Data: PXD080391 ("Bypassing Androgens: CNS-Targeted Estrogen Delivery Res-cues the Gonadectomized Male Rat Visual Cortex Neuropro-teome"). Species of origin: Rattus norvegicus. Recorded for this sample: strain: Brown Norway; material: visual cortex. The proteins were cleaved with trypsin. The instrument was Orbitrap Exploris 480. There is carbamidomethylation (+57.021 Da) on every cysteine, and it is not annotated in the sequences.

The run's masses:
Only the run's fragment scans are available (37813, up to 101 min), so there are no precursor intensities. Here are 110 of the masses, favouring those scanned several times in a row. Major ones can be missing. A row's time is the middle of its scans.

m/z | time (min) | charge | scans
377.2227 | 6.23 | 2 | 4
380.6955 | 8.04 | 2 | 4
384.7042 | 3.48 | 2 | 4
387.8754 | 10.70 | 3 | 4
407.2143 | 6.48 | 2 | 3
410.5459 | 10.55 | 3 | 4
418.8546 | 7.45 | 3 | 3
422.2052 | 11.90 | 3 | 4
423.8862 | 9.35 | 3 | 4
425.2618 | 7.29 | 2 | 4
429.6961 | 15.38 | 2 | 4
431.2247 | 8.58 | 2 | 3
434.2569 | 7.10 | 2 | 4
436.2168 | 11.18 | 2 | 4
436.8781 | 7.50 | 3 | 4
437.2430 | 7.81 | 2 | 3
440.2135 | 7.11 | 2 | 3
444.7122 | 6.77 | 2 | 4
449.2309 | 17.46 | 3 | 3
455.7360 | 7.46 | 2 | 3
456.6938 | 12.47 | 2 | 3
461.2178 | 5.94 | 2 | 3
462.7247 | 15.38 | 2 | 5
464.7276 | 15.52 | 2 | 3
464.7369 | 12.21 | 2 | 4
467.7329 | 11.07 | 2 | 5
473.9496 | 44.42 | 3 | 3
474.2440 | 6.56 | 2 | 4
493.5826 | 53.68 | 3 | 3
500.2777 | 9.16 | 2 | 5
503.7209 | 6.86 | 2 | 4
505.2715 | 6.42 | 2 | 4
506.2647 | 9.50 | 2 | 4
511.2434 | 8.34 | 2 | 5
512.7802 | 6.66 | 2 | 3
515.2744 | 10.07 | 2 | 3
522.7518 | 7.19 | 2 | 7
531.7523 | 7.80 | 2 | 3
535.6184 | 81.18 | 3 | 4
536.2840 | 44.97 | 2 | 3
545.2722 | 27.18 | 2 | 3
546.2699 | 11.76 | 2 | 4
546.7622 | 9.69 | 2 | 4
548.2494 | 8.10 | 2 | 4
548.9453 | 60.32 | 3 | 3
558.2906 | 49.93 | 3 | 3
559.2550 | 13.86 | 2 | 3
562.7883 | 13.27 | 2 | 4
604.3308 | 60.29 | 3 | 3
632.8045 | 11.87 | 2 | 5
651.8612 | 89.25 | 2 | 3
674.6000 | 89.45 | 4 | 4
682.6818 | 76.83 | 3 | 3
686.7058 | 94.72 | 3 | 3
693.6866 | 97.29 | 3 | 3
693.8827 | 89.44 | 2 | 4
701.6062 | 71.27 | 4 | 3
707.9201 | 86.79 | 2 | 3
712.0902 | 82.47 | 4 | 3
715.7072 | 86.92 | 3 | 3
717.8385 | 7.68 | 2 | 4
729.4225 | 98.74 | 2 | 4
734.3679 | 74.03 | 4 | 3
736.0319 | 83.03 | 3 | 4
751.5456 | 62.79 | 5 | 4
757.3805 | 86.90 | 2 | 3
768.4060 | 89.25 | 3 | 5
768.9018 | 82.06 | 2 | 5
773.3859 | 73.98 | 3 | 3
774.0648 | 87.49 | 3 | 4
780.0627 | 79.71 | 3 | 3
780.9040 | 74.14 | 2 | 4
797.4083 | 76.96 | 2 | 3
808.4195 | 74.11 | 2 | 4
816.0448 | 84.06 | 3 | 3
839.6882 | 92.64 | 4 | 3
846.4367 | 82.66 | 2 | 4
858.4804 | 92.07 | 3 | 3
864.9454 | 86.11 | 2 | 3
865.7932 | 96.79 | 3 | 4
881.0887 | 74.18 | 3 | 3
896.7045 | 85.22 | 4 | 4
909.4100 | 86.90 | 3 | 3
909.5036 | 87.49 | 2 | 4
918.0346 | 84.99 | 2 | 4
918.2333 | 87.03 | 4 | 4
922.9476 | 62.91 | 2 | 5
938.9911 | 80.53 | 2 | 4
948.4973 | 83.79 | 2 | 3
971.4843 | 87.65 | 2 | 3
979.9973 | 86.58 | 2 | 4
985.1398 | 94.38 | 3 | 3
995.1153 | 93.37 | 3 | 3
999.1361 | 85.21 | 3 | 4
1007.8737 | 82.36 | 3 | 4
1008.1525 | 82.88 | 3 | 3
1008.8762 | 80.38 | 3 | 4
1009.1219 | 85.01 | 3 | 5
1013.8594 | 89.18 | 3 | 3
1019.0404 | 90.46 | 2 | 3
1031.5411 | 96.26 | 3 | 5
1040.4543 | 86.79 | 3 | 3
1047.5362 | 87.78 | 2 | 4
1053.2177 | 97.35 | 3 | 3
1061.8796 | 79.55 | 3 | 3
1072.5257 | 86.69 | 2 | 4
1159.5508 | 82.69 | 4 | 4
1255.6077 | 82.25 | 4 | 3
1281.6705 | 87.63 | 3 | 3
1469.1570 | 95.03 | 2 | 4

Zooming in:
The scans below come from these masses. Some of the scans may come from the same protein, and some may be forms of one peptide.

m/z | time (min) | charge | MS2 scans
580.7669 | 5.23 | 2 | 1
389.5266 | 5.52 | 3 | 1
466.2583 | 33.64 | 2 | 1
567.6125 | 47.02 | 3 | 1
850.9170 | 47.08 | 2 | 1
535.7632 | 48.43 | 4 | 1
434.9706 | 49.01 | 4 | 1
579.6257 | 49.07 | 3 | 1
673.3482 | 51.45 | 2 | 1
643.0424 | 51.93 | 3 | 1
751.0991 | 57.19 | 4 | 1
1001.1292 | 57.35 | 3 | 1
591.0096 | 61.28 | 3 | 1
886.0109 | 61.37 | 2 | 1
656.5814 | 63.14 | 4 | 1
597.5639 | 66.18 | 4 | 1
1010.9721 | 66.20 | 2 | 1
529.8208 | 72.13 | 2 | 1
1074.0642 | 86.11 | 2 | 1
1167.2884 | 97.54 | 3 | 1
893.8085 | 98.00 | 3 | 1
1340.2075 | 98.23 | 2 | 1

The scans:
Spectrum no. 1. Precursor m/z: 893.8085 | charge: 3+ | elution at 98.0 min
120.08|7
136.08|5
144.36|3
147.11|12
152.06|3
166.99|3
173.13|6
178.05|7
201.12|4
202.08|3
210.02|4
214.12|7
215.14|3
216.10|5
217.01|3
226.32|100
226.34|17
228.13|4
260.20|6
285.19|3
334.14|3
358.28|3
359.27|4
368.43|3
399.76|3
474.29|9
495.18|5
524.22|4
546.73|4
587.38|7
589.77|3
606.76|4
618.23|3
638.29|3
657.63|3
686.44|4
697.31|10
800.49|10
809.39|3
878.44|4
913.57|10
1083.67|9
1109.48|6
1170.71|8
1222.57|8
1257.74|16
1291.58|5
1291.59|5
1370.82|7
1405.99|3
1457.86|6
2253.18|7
Best hit: GASIAHCPNSNLSLSSGLLNVLDVLK
Est. probability: 99%
Protein: Guanine deaminase (Gda, Q9WTT6)
Fragment assignments: y1 (147.11), b3 (216.10), y2 (260.20), y3 (359.27), y4 (474.29), b11-NH3++ (546.73), y5 (587.38), y6 (686.44), b7 (697.31), y7 (800.49), y8 (913.57), y10 (1083.67), b11 (1109.48), y11 (1170.71), b12 (1222.57), y12 (1257.74), b13-H2O (1291.58), y13 (1370.82), y14 (1457.86)

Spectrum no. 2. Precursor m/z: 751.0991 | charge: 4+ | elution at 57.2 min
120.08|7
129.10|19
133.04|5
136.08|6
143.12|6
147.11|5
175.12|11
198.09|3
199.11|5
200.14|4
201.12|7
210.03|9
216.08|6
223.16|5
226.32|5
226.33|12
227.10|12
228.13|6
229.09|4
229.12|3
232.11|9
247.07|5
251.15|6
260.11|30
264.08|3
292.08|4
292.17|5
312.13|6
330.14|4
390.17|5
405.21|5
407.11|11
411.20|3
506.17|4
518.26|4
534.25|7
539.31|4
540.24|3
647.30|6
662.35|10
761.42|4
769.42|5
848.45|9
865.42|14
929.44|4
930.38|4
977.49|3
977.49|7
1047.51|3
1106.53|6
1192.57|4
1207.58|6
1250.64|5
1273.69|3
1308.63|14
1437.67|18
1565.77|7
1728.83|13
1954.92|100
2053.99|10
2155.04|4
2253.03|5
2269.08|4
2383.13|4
Best hit: VCMDLNNTVPEYKETTEESVKETER
Est. probability: 99%
Protein: Guanine deaminase (Gda, Q9WTT6)
Fragment assignments: imm C(cam) (133.04), imm Y (136.08), y1 (175.12), internal PE-CO (199.11), internal LN-CO (200.14), internal TV (201.12), internal PE (227.10), internal LN (228.13), internal NN (229.09), internal DL (229.12), a2 (232.11), internal MD (247.07), b2 (260.11), internal CM-CO (264.08), internal CM (292.08), internal YK (292.17), internal NNT-H2O (312.13), internal NNT (330.14), internal PEY (390.17), y3 (405.21), internal CMD (407.11), b4 (506.17), internal PEYK (518.26), y4 (534.25), internal PEYKE (647.30), y5 (662.35), y6 (761.42), y7 (848.45), y15++ (929.44), b8-H2O (930.38), y8 (977.49), y9 (1106.53), y10 (1207.58), y11 (1308.63), y12 (1437.67), y13 (1565.77), y14 (1728.83), y16 (1954.92), y17 (2053.99), y18 (2155.04), y19 (2269.08), y20 (2383.13)

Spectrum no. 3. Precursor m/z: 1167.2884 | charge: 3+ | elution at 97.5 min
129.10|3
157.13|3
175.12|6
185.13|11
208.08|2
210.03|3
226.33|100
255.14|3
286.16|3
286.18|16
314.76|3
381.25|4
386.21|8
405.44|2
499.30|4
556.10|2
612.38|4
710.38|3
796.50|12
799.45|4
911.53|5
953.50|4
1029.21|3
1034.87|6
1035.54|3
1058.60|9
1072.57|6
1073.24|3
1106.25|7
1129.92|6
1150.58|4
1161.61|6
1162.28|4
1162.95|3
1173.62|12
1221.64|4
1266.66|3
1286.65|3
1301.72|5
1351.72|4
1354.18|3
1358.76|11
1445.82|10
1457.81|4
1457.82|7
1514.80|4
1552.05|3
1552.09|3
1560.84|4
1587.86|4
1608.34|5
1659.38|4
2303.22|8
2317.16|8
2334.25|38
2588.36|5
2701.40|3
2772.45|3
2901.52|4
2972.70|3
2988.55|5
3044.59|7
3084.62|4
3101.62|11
Best hit: LATLGGSQALGLDREIGNFEVGKDFDALLINPR
Est. probability: 99%
Protein: Guanine deaminase (Gda, Q9WTT6)
Fragment assignments: a2 (157.13), y1 (175.12), b2 (185.13), y2-NH3 (255.14), b3 (286.18), b4-H2O (381.25), y3 (386.21), y4 (499.30), y5 (612.38), b8-H2O (710.38), y7 (796.50), y8 (911.53), y9 (1058.60), precursor-NH3+++ (1161.61), y10 (1173.62), b24++ (1221.64), b25-NH3++ (1286.65), y11 (1301.72), y12 (1358.76), y13 (1457.82), y20 (2303.22), y23 (2588.36), y25 (2772.45), y28 (3044.59), y29 (3101.62)

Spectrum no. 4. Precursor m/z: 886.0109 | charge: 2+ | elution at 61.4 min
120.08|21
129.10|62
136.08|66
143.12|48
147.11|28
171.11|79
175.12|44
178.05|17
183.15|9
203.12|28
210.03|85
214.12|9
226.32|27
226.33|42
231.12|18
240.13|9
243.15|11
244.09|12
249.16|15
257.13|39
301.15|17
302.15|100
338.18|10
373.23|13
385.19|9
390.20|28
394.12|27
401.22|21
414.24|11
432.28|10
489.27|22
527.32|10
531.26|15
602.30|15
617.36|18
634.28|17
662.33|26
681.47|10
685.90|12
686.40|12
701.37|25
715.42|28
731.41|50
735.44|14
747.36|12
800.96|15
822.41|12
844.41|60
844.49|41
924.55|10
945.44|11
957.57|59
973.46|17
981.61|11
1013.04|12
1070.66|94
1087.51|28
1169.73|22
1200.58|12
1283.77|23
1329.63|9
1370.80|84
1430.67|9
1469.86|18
Best hit: AVMVSNVLLINKVNEK
Est. probability: 99%
Protein: Guanine deaminase (Gda, Q9WTT6)
Fragment assignments: y1-H2O (129.10), a2 (143.12), y1 (147.11), b2 (171.11), internal VM-CO (203.12), internal NV (214.12), internal VM (231.12), internal NK (243.15), internal NE (244.09), internal VSN (301.15), b3 (302.15), a4 (373.23), y3 (390.20), b4 (401.22), internal SNVL (414.24), y4 (489.27), y9-NH3++ (527.32), b6 (602.30), y5 (617.36), y12++ (685.90), y12++ 13C (686.40), b7 (701.37), y6 (731.41), y13++ (735.44), y14++ (800.96), y7 (844.49), y8 (957.57), y9 (1070.66), y10 (1169.73), y11 (1283.77), y12 (1370.80), y13 (1469.86)

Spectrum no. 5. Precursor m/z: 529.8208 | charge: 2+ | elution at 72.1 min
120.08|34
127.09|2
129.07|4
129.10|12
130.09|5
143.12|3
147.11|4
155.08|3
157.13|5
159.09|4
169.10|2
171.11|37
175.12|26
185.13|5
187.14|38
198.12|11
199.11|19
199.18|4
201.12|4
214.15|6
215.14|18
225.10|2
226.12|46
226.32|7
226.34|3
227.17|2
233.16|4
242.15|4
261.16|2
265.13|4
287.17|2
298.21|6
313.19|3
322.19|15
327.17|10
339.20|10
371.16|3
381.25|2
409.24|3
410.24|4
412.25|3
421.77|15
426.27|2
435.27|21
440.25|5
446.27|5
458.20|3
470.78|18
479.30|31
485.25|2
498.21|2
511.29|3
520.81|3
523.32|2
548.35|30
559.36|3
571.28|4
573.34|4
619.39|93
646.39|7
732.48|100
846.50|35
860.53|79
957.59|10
Best hit: TPQLALIFR
Est. probability: 99%
Protein: a variant or close relative of Guanine deaminase (Gda, Q9WTT6)
Fragment assignments: imm F (120.08), internal LA-CO (157.13), a2 (171.11), y1 (175.12), internal LA (185.13), internal PQ-CO (198.12), b2 (199.11), internal LI-CO (199.18), internal QL-CO (214.15), internal PQ (226.12), internal LI (227.17), internal IF-CO (233.16), internal QL (242.15), internal IF (261.16), internal LAL (298.21), internal QLA (313.19), y2 (322.19), b3 (327.17), internal PQL (339.20), internal PQLA (410.24), a4 (412.25), internal QLAL (426.27), y3 (435.27), b4 (440.25), y8-NH3++ (470.78), y8++ (479.30), b5 (511.29), precursor-H2O++ (520.81), internal PQLAL (523.32), y4 (548.35), y5 (619.39), y6 (732.48), y7 (860.53), y8 (957.59)

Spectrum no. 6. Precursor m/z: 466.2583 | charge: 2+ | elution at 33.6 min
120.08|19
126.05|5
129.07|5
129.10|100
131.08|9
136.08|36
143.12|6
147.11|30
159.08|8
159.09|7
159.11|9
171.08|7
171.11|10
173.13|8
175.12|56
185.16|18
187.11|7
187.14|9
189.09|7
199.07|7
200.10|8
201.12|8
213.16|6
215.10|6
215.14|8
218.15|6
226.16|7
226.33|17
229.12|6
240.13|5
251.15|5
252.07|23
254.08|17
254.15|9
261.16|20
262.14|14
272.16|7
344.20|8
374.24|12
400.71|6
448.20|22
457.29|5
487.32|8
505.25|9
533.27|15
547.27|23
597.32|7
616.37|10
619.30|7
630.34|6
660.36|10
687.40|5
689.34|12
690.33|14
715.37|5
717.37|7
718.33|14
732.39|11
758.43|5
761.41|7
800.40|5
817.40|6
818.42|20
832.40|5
Best hit: LGTLVGEDK
Est. probability: 99%
Protein: NADH dehydrogenase [ubiquinone] 1 alpha subcomplex subunit 12 (Ndufa12, F1LXA0)
Fragment assignments: y1-H2O (129.10), a2 (143.12), y1 (147.11), b2 (171.11), b3-H2O (254.15), y2 (262.14), b3 (272.16), y8-H2O++ (400.71), y4 (448.20), y5 (547.27), y6 (660.36), y7 (761.41), y8 (818.42)

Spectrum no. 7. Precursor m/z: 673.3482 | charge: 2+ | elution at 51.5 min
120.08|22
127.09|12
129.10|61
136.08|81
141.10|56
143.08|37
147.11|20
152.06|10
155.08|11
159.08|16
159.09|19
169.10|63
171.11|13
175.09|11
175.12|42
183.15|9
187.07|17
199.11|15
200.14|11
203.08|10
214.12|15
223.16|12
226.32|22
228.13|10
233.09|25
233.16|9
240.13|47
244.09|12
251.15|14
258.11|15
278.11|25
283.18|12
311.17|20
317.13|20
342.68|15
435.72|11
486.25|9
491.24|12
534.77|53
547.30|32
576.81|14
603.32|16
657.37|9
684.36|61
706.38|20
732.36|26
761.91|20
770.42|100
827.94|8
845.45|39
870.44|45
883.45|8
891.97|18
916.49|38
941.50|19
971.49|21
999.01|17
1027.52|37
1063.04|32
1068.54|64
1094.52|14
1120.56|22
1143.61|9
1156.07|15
Best hit: AMNLALESAAAQR
Est. probability: 90%
Protein: Disks large-associated protein 2 (Dlgap2, P97837)
Fragment assignments: a2 (175.09), y1 (175.12), b2 (203.08), b3 (317.13), y6 (603.32), y7 (732.36), y8 (845.45), y9 (916.49), y11 (1143.61)

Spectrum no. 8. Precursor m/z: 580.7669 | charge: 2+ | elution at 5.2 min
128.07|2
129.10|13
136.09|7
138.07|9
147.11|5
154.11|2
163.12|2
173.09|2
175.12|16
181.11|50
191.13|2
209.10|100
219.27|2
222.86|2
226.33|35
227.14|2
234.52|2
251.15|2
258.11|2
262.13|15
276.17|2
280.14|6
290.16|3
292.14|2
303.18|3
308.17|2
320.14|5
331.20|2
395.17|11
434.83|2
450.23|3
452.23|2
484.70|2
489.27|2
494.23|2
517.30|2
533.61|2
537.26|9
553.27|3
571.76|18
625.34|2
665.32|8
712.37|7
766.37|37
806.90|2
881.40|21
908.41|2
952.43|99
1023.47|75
Best hit: HAADTQSSSTR
Est. probability: 99%
Protein: Disks large-associated protein 2 (Dlgap2, P97837)
Fragment assignments: y1 (175.12), a2 (181.11), b2 (209.10), internal AAD (258.11), b3-H2O (262.13), y2 (276.17), b3 (280.14), b4 (395.17), y4 (450.23), y5 (537.26), precursor-H2O++ (571.76), y6 (665.32), y7 (766.37), y8 (881.40), y9 (952.43), y10 (1023.47)

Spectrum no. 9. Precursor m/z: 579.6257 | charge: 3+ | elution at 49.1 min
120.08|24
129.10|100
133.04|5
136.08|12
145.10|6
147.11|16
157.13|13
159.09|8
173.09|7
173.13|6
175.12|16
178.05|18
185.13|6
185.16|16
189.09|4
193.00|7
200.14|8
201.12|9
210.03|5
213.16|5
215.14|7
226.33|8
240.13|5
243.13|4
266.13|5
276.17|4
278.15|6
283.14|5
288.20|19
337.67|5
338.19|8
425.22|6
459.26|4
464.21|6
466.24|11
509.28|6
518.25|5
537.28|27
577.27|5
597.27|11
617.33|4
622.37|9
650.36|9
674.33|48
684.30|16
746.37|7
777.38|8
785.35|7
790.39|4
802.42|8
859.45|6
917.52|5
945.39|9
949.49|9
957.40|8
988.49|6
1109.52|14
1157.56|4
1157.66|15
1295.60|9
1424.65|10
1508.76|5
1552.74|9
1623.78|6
Best hit: LAKEWCFKPCEIR
Est. probability: 99%
Protein: Guanine deaminase (Gda, Q9WTT6)
Fragment assignments: imm F (120.08), imm C(cam) (133.04), a2 (157.13), imm W (159.09), y1 (175.12), b2 (185.13), y2 (288.20), y5++ (337.67), y7-H2O++ (466.24), y11+++ (518.25), y4 (577.27), y5 (674.33), y6 (802.42), y7 (949.49), y8 (1109.52), y9 (1295.60), y10 (1424.65), y11 (1552.74), y12 (1623.78)

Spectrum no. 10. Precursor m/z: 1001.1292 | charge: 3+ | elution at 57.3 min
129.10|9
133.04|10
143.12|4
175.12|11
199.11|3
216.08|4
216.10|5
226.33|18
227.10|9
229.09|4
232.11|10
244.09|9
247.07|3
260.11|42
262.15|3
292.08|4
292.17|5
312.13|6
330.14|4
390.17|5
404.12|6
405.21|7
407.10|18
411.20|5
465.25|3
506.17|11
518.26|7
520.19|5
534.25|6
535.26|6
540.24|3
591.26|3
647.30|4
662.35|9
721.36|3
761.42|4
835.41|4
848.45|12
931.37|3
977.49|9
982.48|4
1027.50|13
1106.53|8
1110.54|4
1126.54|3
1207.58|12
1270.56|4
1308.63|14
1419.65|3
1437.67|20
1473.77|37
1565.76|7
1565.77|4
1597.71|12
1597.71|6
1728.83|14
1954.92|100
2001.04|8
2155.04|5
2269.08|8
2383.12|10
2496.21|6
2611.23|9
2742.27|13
The same neutral mass as scan 2, in a different charge state and at about the same time. Recurring here: scan 2's y11, y12, y13, y14, y16, y18, y19 and y20.
Best hit: VCMDLNNTVPEYKETTEESVKETER
Est. probability: 99%
Protein: Guanine deaminase (Gda, Q9WTT6)
Fragment assignments: imm C(cam) (133.04), y1 (175.12), internal PE-CO (199.11), internal NT (216.10), internal PE (227.10), internal NN (229.09), a2 (232.11), internal MD (247.07), b2 (260.11), internal CM (292.08), internal YK (292.17), internal NNT-H2O (312.13), internal NNT (330.14), internal PEY (390.17), y3 (405.21), internal CMD (407.10), b4 (506.17), internal PEYK (518.26), internal CMDL (520.19), y4 (534.25), internal PEYKE (647.30), y5 (662.35), y6 (761.42), y7 (848.45), b8-NH3 (931.37), y8 (977.49), y17++ (1027.50), y9 (1106.53), y19-NH3++ (1126.54), y10 (1207.58), y11 (1308.63), y12-H2O (1419.65), y12 (1437.67), y13 (1565.76), y14 (1728.83), y16 (1954.92), y18 (2155.04), y19 (2269.08), y20 (2383.12), y21 (2496.21), y22 (2611.23), y23 (2742.27)

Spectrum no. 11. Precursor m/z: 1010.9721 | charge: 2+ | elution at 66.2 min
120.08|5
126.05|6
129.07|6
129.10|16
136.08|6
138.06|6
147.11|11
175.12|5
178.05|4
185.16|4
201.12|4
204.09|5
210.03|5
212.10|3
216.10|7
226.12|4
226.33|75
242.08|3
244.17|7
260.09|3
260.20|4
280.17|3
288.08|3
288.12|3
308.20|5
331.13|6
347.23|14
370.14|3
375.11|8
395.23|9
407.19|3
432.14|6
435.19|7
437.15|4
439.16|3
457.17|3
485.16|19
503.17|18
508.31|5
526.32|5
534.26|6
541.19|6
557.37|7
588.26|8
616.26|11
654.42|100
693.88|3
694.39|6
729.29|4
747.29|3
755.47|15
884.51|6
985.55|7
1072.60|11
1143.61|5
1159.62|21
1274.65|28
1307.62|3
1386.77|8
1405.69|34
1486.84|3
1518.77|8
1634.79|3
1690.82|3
Best hit: AGSDGDIMDSSTETPPISIK
Est. probability: 99%
Protein: Capping protein regulator and myosin 1 linker 2 (Carmil2, A0A8I6AF10)
Fragment assignments: b2 (129.07), y1-H2O (129.10), y1 (147.11), internal IS (201.12), b3 (216.10), internal GSD-H2O (242.08), internal GSD (260.09), y2 (260.20), internal DGD (288.08), internal PPI (308.20), b4 (331.13), y3 (347.23), b5-H2O (370.14), internal SDGD (375.11), internal PPIS (395.23), b6-H2O (485.16), b6 (503.17), internal PPISI (508.31), y5 (557.37), a7 (588.26), b7 (616.26), y6 (654.42), b8-H2O (729.29), b8 (747.29), y7 (755.47), y8 (884.51), y9 (985.55), y10 (1072.60), y11 (1159.62), y12 (1274.65), y13 (1405.69), y14 (1518.77), y16 (1690.82)

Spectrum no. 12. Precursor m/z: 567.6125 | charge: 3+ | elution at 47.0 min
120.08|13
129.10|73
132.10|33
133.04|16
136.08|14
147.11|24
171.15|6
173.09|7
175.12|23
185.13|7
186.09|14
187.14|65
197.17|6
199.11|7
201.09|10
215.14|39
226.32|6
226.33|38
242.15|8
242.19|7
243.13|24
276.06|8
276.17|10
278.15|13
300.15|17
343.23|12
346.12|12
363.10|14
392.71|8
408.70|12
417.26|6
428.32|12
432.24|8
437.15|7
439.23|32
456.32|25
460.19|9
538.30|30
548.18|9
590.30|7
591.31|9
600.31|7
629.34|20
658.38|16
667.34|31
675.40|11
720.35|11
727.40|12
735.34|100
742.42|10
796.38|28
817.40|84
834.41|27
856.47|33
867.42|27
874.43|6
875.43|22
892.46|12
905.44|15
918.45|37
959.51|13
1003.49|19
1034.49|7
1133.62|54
Best hit: RFQSTDVAEEVYTR
Est. probability: 99%
Protein: Guanine deaminase (Gda, Q9WTT6)
Fragment assignments: imm F (120.08), imm Y (136.08), y1 (175.12), y2 (276.17), internal VAE (300.15), b7-H2O++ (408.70), b3 (432.24), y3 (439.23), y4 (538.30), y5 (667.34), b6 (735.34), y6 (796.38), b7 (834.41), y7 (867.42), b8 (905.44), b9 (1034.49)
Apparently also in the isolation window: KITISDCGQL, charge 2, m/z 567.79; its peaks: y1 (132.10), b2 (242.19), b3 (343.23), b4 (456.32), b6 (658.38), b8 (875.43), b9 (1003.49)

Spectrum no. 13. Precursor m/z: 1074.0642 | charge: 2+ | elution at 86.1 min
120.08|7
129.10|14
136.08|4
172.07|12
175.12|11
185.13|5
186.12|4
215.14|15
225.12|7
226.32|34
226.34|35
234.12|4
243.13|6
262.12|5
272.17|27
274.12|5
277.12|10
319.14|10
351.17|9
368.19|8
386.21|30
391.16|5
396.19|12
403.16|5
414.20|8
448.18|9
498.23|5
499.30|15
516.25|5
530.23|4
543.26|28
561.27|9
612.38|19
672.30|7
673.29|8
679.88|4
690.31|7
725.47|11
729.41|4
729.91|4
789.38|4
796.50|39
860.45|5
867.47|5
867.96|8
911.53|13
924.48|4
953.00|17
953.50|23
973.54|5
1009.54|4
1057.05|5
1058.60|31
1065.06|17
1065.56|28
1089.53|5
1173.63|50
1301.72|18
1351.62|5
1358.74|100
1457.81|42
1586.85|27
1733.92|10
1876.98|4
Relative to scan 3, the neutral mass is about 1352.73 Da lighter. The peaks in common include scan 3's y5, y7, y8, y9, y10, y11, y12 and y13.
Best hit: EIGNFEVGKDFDALLINPR
Est. probability: 99%
Protein: Guanine deaminase (Gda, Q9WTT6)
Fragment assignments: imm F (120.08), internal GN (172.07), y1 (175.12), internal AL (185.13), internal GK (186.12), a2 (215.14), b2-H2O (225.12), internal NF-CO (234.12), b2 (243.13), internal NF (262.12), y2 (272.17), internal FE (277.12), internal GNF (319.14), y3 (386.21), internal NFE (391.16), b4-H2O (396.19), b4 (414.20), internal GNFE (448.18), y4 (499.30), b5-H2O (543.26), b5 (561.27), y5 (612.38), b6-H2O (672.30), b6-NH3 (673.29), y12++ (679.88), b6 (690.31), y6 (725.47), y13++ (729.41), y13++ 13C (729.91), b7 (789.38), y7 (796.50), y15++ (867.47), y15++ 13C (867.96), y8 (911.53), y16++ (924.48), y17++ (953.00), y17++ 13C (953.50), y18++ (1009.54), y9 (1058.60), precursor-H2O++ (1065.06), precursor-NH3++ (1065.56), b10 (1089.53), y10 (1173.63), y11 (1301.72), b12 (1351.62), y12 (1358.74), y13 (1457.81), y14 (1586.85), y15 (1733.92)

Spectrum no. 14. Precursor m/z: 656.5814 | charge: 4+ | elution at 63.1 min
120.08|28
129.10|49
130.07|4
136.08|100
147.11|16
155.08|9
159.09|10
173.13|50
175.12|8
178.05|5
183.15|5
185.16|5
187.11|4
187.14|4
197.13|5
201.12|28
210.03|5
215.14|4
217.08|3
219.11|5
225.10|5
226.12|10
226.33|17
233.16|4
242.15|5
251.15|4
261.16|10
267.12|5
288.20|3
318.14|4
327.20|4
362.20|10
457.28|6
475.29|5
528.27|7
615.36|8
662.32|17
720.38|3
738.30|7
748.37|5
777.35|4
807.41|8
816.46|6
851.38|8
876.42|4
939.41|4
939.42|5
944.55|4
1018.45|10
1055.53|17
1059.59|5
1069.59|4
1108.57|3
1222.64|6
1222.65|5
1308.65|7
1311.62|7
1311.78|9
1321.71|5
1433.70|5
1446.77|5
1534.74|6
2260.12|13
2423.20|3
Best hit: SLYPGYKNYTDVYDKNNLLTNK
Est. probability: 99%
Protein: Guanine deaminase (Gda, Q9WTT6)
Fragment assignments: y1-H2O (129.10), imm Y (136.08), y1 (147.11), internal PG (155.08), a2 (173.13), internal LT-CO (187.14), internal LT-H2O (197.13), b2 (201.12), internal LT (215.14), internal TD (217.08), y2 (261.16), internal YPG (318.14), y3 (362.20), y4-H2O (457.28), y4 (475.29), y7 (816.46), y8 (944.55), y10 (1222.64), y11 (1321.71), y19 (2260.12), y20 (2423.20)

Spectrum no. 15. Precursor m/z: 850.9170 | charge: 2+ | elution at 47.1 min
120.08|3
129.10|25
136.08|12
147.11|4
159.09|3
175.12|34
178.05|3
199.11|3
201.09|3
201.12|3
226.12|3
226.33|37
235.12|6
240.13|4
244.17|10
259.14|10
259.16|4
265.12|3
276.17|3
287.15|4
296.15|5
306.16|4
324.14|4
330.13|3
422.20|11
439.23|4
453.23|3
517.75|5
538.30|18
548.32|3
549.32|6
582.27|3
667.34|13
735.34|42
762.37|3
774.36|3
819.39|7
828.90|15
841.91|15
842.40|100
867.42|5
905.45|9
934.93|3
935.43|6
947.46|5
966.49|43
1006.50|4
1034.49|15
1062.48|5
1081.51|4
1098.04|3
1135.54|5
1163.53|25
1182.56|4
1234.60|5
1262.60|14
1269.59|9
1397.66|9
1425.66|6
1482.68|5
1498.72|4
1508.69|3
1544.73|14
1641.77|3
The same neutral mass as scan 12, in a different charge state and at about the same time. The peaks in common include that scan's b8, b9, y1, y2, y3, y4, y5 and y7.
Best hit: RFQSTDVAEEVYTR
Est. probability: 99%
Protein: Guanine deaminase (Gda, Q9WTT6)
Fragment assignments: imm F (120.08), imm Y (136.08), y1 (175.12), internal AE (201.09), y2-NH3 (259.14), internal YT (265.12), y2 (276.17), b2-NH3 (287.15), internal AEE (330.13), y3-NH3 (422.20), y3 (439.23), b8++ (453.23), b9++ (517.75), y4 (538.30), b10++ (582.27), y5 (667.34), b6 (735.34), precursor-H2O++ (841.91), precursor-NH3++ (842.40), y7 (867.42), b8 (905.45), y8 (966.49), a9 (1006.50), b9 (1034.49), y9 (1081.51), a10 (1135.54), b10 (1163.53), y10 (1182.56), a11 (1234.60), b11 (1262.60), y11 (1269.59), y12 (1397.66), b12 (1425.66), b13-H2O (1508.69), y13 (1544.73)
Apparently also in the isolation window: APHWTSASLTEAAAHPHSPEMKDQGGSGEGLSR, charge 4, m/z 850.65; its peaks: b3 (306.16), y8 (762.37), y9 (819.39), y10 (947.46), y11 (1062.48)

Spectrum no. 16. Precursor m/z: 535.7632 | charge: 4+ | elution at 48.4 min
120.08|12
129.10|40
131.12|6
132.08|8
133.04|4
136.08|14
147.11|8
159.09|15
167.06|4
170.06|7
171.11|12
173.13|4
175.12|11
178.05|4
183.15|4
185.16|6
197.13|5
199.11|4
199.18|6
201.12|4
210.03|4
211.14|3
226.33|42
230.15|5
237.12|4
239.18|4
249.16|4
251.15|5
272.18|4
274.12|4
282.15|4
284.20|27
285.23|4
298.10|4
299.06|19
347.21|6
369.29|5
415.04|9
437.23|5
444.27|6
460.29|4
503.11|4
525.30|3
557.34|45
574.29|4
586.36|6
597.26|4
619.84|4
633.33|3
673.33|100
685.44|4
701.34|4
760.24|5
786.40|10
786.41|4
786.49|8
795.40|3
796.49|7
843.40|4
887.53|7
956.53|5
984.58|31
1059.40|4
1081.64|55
Best hit: WLHCMTDDPPTTKPLTAR
Est. probability: 99%
Protein: NADH dehydrogenase [ubiquinone] 1 alpha subcomplex subunit 12 (Ndufa12, F1LXA0)
Fragment assignments: imm C(cam) (133.04), imm W (159.09), y1 (175.12), a2 (272.18), y3 (347.21), b3 (437.23), y8++ (444.27), y4 (460.29), internal PPTTK (525.30), y5 (557.34), b4 (597.26), y6 (685.44), y15-H2O++ (843.40), y8 (887.53), y9 (984.58), b8 (1059.40), y10 (1081.64)

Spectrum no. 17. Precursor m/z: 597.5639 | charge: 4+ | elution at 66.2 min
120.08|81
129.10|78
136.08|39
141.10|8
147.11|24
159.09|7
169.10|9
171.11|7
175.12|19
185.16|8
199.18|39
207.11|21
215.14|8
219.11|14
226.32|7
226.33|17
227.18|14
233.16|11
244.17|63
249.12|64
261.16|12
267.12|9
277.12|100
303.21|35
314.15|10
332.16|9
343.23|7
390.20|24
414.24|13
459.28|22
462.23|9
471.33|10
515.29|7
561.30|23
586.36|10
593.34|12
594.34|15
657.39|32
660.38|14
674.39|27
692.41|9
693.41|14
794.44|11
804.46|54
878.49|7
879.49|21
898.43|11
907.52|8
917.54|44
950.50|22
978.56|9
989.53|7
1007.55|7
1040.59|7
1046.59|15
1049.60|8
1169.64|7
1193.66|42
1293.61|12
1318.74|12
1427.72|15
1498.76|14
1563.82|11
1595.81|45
Best hit: AYSMILLPAEEEAAVGARPDKR
Est. probability: 90%
Protein: Capping protein regulator and myosin 1 linker 2 (Carmil2, A0A8I6AF10)
Fragment assignments: imm Y (136.08), y1 (175.12), a2 (207.11), y2 (303.21), y4 (515.29), y10 (1040.59), y11 (1169.64), y13 (1427.72), y14 (1498.76), y15 (1595.81)

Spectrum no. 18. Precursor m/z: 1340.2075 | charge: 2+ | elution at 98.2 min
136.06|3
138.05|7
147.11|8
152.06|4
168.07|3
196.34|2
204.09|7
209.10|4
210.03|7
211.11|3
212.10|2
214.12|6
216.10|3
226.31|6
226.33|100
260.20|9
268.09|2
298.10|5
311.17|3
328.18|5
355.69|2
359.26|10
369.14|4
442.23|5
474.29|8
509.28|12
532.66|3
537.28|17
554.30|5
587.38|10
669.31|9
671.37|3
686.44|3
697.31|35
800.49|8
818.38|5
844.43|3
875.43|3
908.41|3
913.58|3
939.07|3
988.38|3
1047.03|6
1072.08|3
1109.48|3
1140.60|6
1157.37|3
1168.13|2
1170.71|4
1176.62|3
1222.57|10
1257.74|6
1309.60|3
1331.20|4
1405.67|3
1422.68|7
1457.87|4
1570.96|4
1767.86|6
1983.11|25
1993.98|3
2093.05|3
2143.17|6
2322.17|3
Same neutral mass as scan 1, at another charge and at about the same time. Shared peaks include scan 1's y4, y5, y6, y7, y8, y11, y12 and y14.
Best hit: GASIAHCPNSNLSLSSGLLNVLDVLK
Est. probability: 99%
Protein: Guanine deaminase (Gda, Q9WTT6)
Fragment assignments: y1 (147.11), internal AH (209.10), internal PN (212.10), internal NV (214.12), b3 (216.10), y2 (260.20), internal HC (298.10), b4-H2O (311.17), internal VLD (328.18), y3 (359.26), internal AHC (369.14), internal NVLD (442.23), y4 (474.29), a6 (509.28), b6 (537.28), y5 (587.38), a7 (669.31), y6 (686.44), b7 (697.31), y7 (800.49), b17-H2O++ (818.38), b18-NH3++ (875.43), b9 (908.41), y8 (913.58), b21++ (1047.03), y20++ (1072.08), b11 (1109.48), y21++ (1140.60), y11 (1170.71), b12 (1222.57), y12 (1257.74), b13 (1309.60), precursor-H2O++ (1331.20), b14 (1422.68), y14 (1457.87), y19 (1983.11), b20 (1993.98), b21 (2093.05)

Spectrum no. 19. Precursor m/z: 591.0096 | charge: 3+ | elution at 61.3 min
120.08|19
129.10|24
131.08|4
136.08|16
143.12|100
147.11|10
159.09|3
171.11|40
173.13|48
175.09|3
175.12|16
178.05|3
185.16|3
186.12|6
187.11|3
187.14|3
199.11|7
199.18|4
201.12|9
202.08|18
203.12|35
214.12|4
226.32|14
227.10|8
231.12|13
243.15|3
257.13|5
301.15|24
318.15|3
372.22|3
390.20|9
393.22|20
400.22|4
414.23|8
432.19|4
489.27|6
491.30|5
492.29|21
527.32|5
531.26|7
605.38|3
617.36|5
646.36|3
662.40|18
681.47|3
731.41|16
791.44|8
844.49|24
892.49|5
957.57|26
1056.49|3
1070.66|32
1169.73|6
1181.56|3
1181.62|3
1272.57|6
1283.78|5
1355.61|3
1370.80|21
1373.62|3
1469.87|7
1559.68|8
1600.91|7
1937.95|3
The same neutral mass as scan 4, at another charge and at about the same time. Shared peaks include scan 4's y6, y7, y8, y9, y10, y11, y12 and y13.
Best hit: AVMVSNVLLINKVNEK
Est. probability: 99%
Protein: Guanine deaminase (Gda, Q9WTT6)
Fragment assignments: y1-H2O (129.10), a2 (143.12), y1 (147.11), b2 (171.11), internal NV-CO (186.12), internal VS (187.11), internal SN (202.08), internal VM-CO (203.12), internal NV (214.12), internal VM (231.12), internal NK (243.15), internal VSN (301.15), internal MVS (318.15), y3 (390.20), internal VSNV (400.22), y7-NH3++ (414.23), internal MVSN (432.19), y4 (489.27), y9-NH3++ (527.32), y5 (617.36), y6 (731.41), y7 (844.49), y8 (957.57), y9 (1070.66), y10 (1169.73), y11 (1283.78), y12 (1370.80), y13 (1469.87), y14 (1600.91)
Apparently also in the isolation window: SLPELDRDKSDSETEGLVFAR, charge 4, m/z 591.80; its peaks: y1 (175.12), b2 (201.12), y3 (393.22), y4 (492.29), y5 (605.38), y6 (662.40), y7 (791.44), y8 (892.49), y17 (1937.95)

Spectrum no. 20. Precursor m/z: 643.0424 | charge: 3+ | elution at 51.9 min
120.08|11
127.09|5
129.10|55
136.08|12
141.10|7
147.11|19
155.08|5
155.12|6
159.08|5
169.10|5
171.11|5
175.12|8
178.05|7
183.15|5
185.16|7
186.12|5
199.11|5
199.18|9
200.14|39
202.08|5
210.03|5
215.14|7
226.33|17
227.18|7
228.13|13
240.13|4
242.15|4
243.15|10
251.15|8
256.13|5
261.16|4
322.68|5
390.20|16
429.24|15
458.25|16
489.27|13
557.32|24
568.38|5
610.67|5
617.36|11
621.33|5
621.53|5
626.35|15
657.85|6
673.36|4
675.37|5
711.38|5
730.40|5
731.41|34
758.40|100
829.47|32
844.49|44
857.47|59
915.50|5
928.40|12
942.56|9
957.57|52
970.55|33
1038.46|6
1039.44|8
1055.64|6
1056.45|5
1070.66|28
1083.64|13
Relative to scan 4, the neutral mass is about 156.10 Da heavier. The peaks in common include scan 4's y1, y3, y4, y5, y6, y7, y8 and y9. Shifted by that mass: that scan's b3 to 458.25 (b4 here), b4 to 557.32 (b5 here), b6 to 758.40 (b7 here), b7 to 857.47 (b8 here).
Best hit: RAVMVSNVLLINKVNEK
Est. probability: 99%
Protein: Guanine deaminase (Gda, Q9WTT6)
Fragment assignments: y1-H2O (129.10), y1 (147.11), internal AV (171.11), internal LL-CO (199.18), internal IN-CO (200.14), internal SN (202.08), internal LL (227.18), internal IN (228.13), internal NK (243.15), b6++ (322.68), y3 (390.20), b8++ (429.24), b4 (458.25), y4 (489.27), b5 (557.32), y5 (617.36), b6-H2O (626.35), a7 (730.40), y6 (731.41), b7 (758.40), a8 (829.47), y7 (844.49), b8 (857.47), a9 (942.56), y8 (957.57), b9 (970.55), a10 (1055.64), y9 (1070.66), b10 (1083.64)

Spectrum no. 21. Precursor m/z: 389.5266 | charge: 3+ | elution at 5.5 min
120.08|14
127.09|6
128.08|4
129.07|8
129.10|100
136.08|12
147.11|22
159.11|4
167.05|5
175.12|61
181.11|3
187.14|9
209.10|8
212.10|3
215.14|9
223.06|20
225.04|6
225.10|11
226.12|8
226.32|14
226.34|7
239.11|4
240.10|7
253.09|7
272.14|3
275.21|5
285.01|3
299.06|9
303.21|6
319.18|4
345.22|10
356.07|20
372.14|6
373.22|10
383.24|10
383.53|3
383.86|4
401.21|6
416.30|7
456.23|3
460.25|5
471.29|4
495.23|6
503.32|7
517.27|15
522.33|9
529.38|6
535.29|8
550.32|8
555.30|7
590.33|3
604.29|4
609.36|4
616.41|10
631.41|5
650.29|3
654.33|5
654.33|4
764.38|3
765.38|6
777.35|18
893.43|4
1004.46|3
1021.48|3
Best hit: QQQQHGSPTR
Est. probability: 99%
Protein: Family with sequence similarity 117, member B (Fam117b, F1M8D5)
Fragment assignments: y1 (175.12), b2-H2O (239.11), b2-NH3 (240.10), y3 (373.22), precursor-H2O+++ (383.53), precursor-H2O+++ 13C (383.86), y4 (460.25), b4-H2O (495.23), y5 (517.27), b5 (650.29), y6 (654.33), y7-H2O (764.38), y8-NH3 (893.43), y9-NH3 (1021.48)

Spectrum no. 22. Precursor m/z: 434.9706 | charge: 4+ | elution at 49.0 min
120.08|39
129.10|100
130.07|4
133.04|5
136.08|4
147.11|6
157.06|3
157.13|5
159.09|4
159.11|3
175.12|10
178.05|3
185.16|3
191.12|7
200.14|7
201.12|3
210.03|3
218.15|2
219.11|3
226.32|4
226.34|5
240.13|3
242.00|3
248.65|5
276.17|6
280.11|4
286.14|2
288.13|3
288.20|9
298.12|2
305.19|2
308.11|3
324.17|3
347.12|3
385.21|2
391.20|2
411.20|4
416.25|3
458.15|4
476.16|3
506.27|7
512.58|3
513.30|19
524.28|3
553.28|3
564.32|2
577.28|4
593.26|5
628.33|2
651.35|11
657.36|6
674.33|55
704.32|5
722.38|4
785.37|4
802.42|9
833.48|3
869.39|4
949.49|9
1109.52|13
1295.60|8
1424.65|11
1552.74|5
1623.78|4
The same neutral mass as scan 9, in a different charge state and at about the same time. Recurring here: scan 9's y5, y6, y7, y8, y9, y10, y11 and y12.
Best hit: LAKEWCFKPCEIR
Est. probability: 99%
Protein: Guanine deaminase (Gda, Q9WTT6)
Fragment assignments: imm F (120.08), imm C(cam) (133.04), a2 (157.13), imm W (159.09), y1 (175.12), y2 (288.20), internal EWC-H2O (458.15), internal EWC (476.16), y4 (577.28), y5 (674.33), y10-NH3++ (704.32), y6 (802.42), y7 (949.49), y8 (1109.52), y9 (1295.60), y10 (1424.65), y11 (1552.74), y12 (1623.78)

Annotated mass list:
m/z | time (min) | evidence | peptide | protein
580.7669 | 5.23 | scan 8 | HAADTQSSSTR | Dlgap2
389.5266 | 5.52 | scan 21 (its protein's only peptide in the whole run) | QQQQHGSPTR | Fam117b (rests on one peptide)
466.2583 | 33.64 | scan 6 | LGTLVGEDK | Ndufa12
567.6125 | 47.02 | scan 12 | RFQSTDVAEEVYTR | Gda
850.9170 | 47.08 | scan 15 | RFQSTDVAEEVYTR | Gda
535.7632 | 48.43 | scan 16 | WLHCMTDDPPTTKPLTAR | Ndufa12
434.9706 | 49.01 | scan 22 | LAKEWCFKPCEIR | Gda
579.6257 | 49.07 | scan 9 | LAKEWCFKPCEIR | Gda
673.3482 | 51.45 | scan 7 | AMNLALESAAAQR | Dlgap2
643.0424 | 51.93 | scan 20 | RAVMVSNVLLINKVNEK | Gda
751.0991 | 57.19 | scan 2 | VCMDLNNTVPEYKETTEESVKETER | Gda
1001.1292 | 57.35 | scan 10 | VCMDLNNTVPEYKETTEESVKETER | Gda
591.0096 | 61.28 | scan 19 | AVMVSNVLLINKVNEK | Gda
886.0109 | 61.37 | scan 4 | AVMVSNVLLINKVNEK | Gda
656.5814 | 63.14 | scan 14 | SLYPGYKNYTDVYDKNNLLTNK | Gda
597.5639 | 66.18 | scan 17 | AYSMILLPAEEEAAVGARPDKR | Carmil2
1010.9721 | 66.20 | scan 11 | AGSDGDIMDSSTETPPISIK | Carmil2
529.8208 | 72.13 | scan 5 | TPQLALIFR | a variant or close relative of Gda
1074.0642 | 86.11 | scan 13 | EIGNFEVGKDFDALLINPR | Gda
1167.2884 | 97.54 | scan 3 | LATLGGSQALGLDREIGNFEVGKDFDALLINPR | Gda
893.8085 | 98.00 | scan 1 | GASIAHCPNSNLSLSSGLLNVLDVLK | Gda
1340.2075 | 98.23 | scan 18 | GASIAHCPNSNLSLSSGLLNVLDVLK | Gda

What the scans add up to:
- Scans 1, 2, 3, 4, 5, 9, 10, 12, 13, 14, 15, 18, 19, 20 and 22: 10 peptides of Guanine deaminase (Gda, Q9WTT6) or of its close relatives.
- Scans 6 and 16: 2 peptides of NADH dehydrogenase [ubiquinone] 1 alpha subcomplex subunit 12 (Ndufa12, F1LXA0). These scans cover residues 39-47 and 93-110 of its 149 residues.
- Scans 7 and 8: 2 peptides of Disks large-associated protein 2 (Dlgap2, P97837). These scans cover residues 676-699 of its 1059 residues.
- Scans 11 and 17: 2 peptides of Capping protein regulator and myosin 1 linker 2 (Carmil2, A0A8I6AF10). These scans cover residues 1134-1155 and 1204-1223 of its 1395 residues.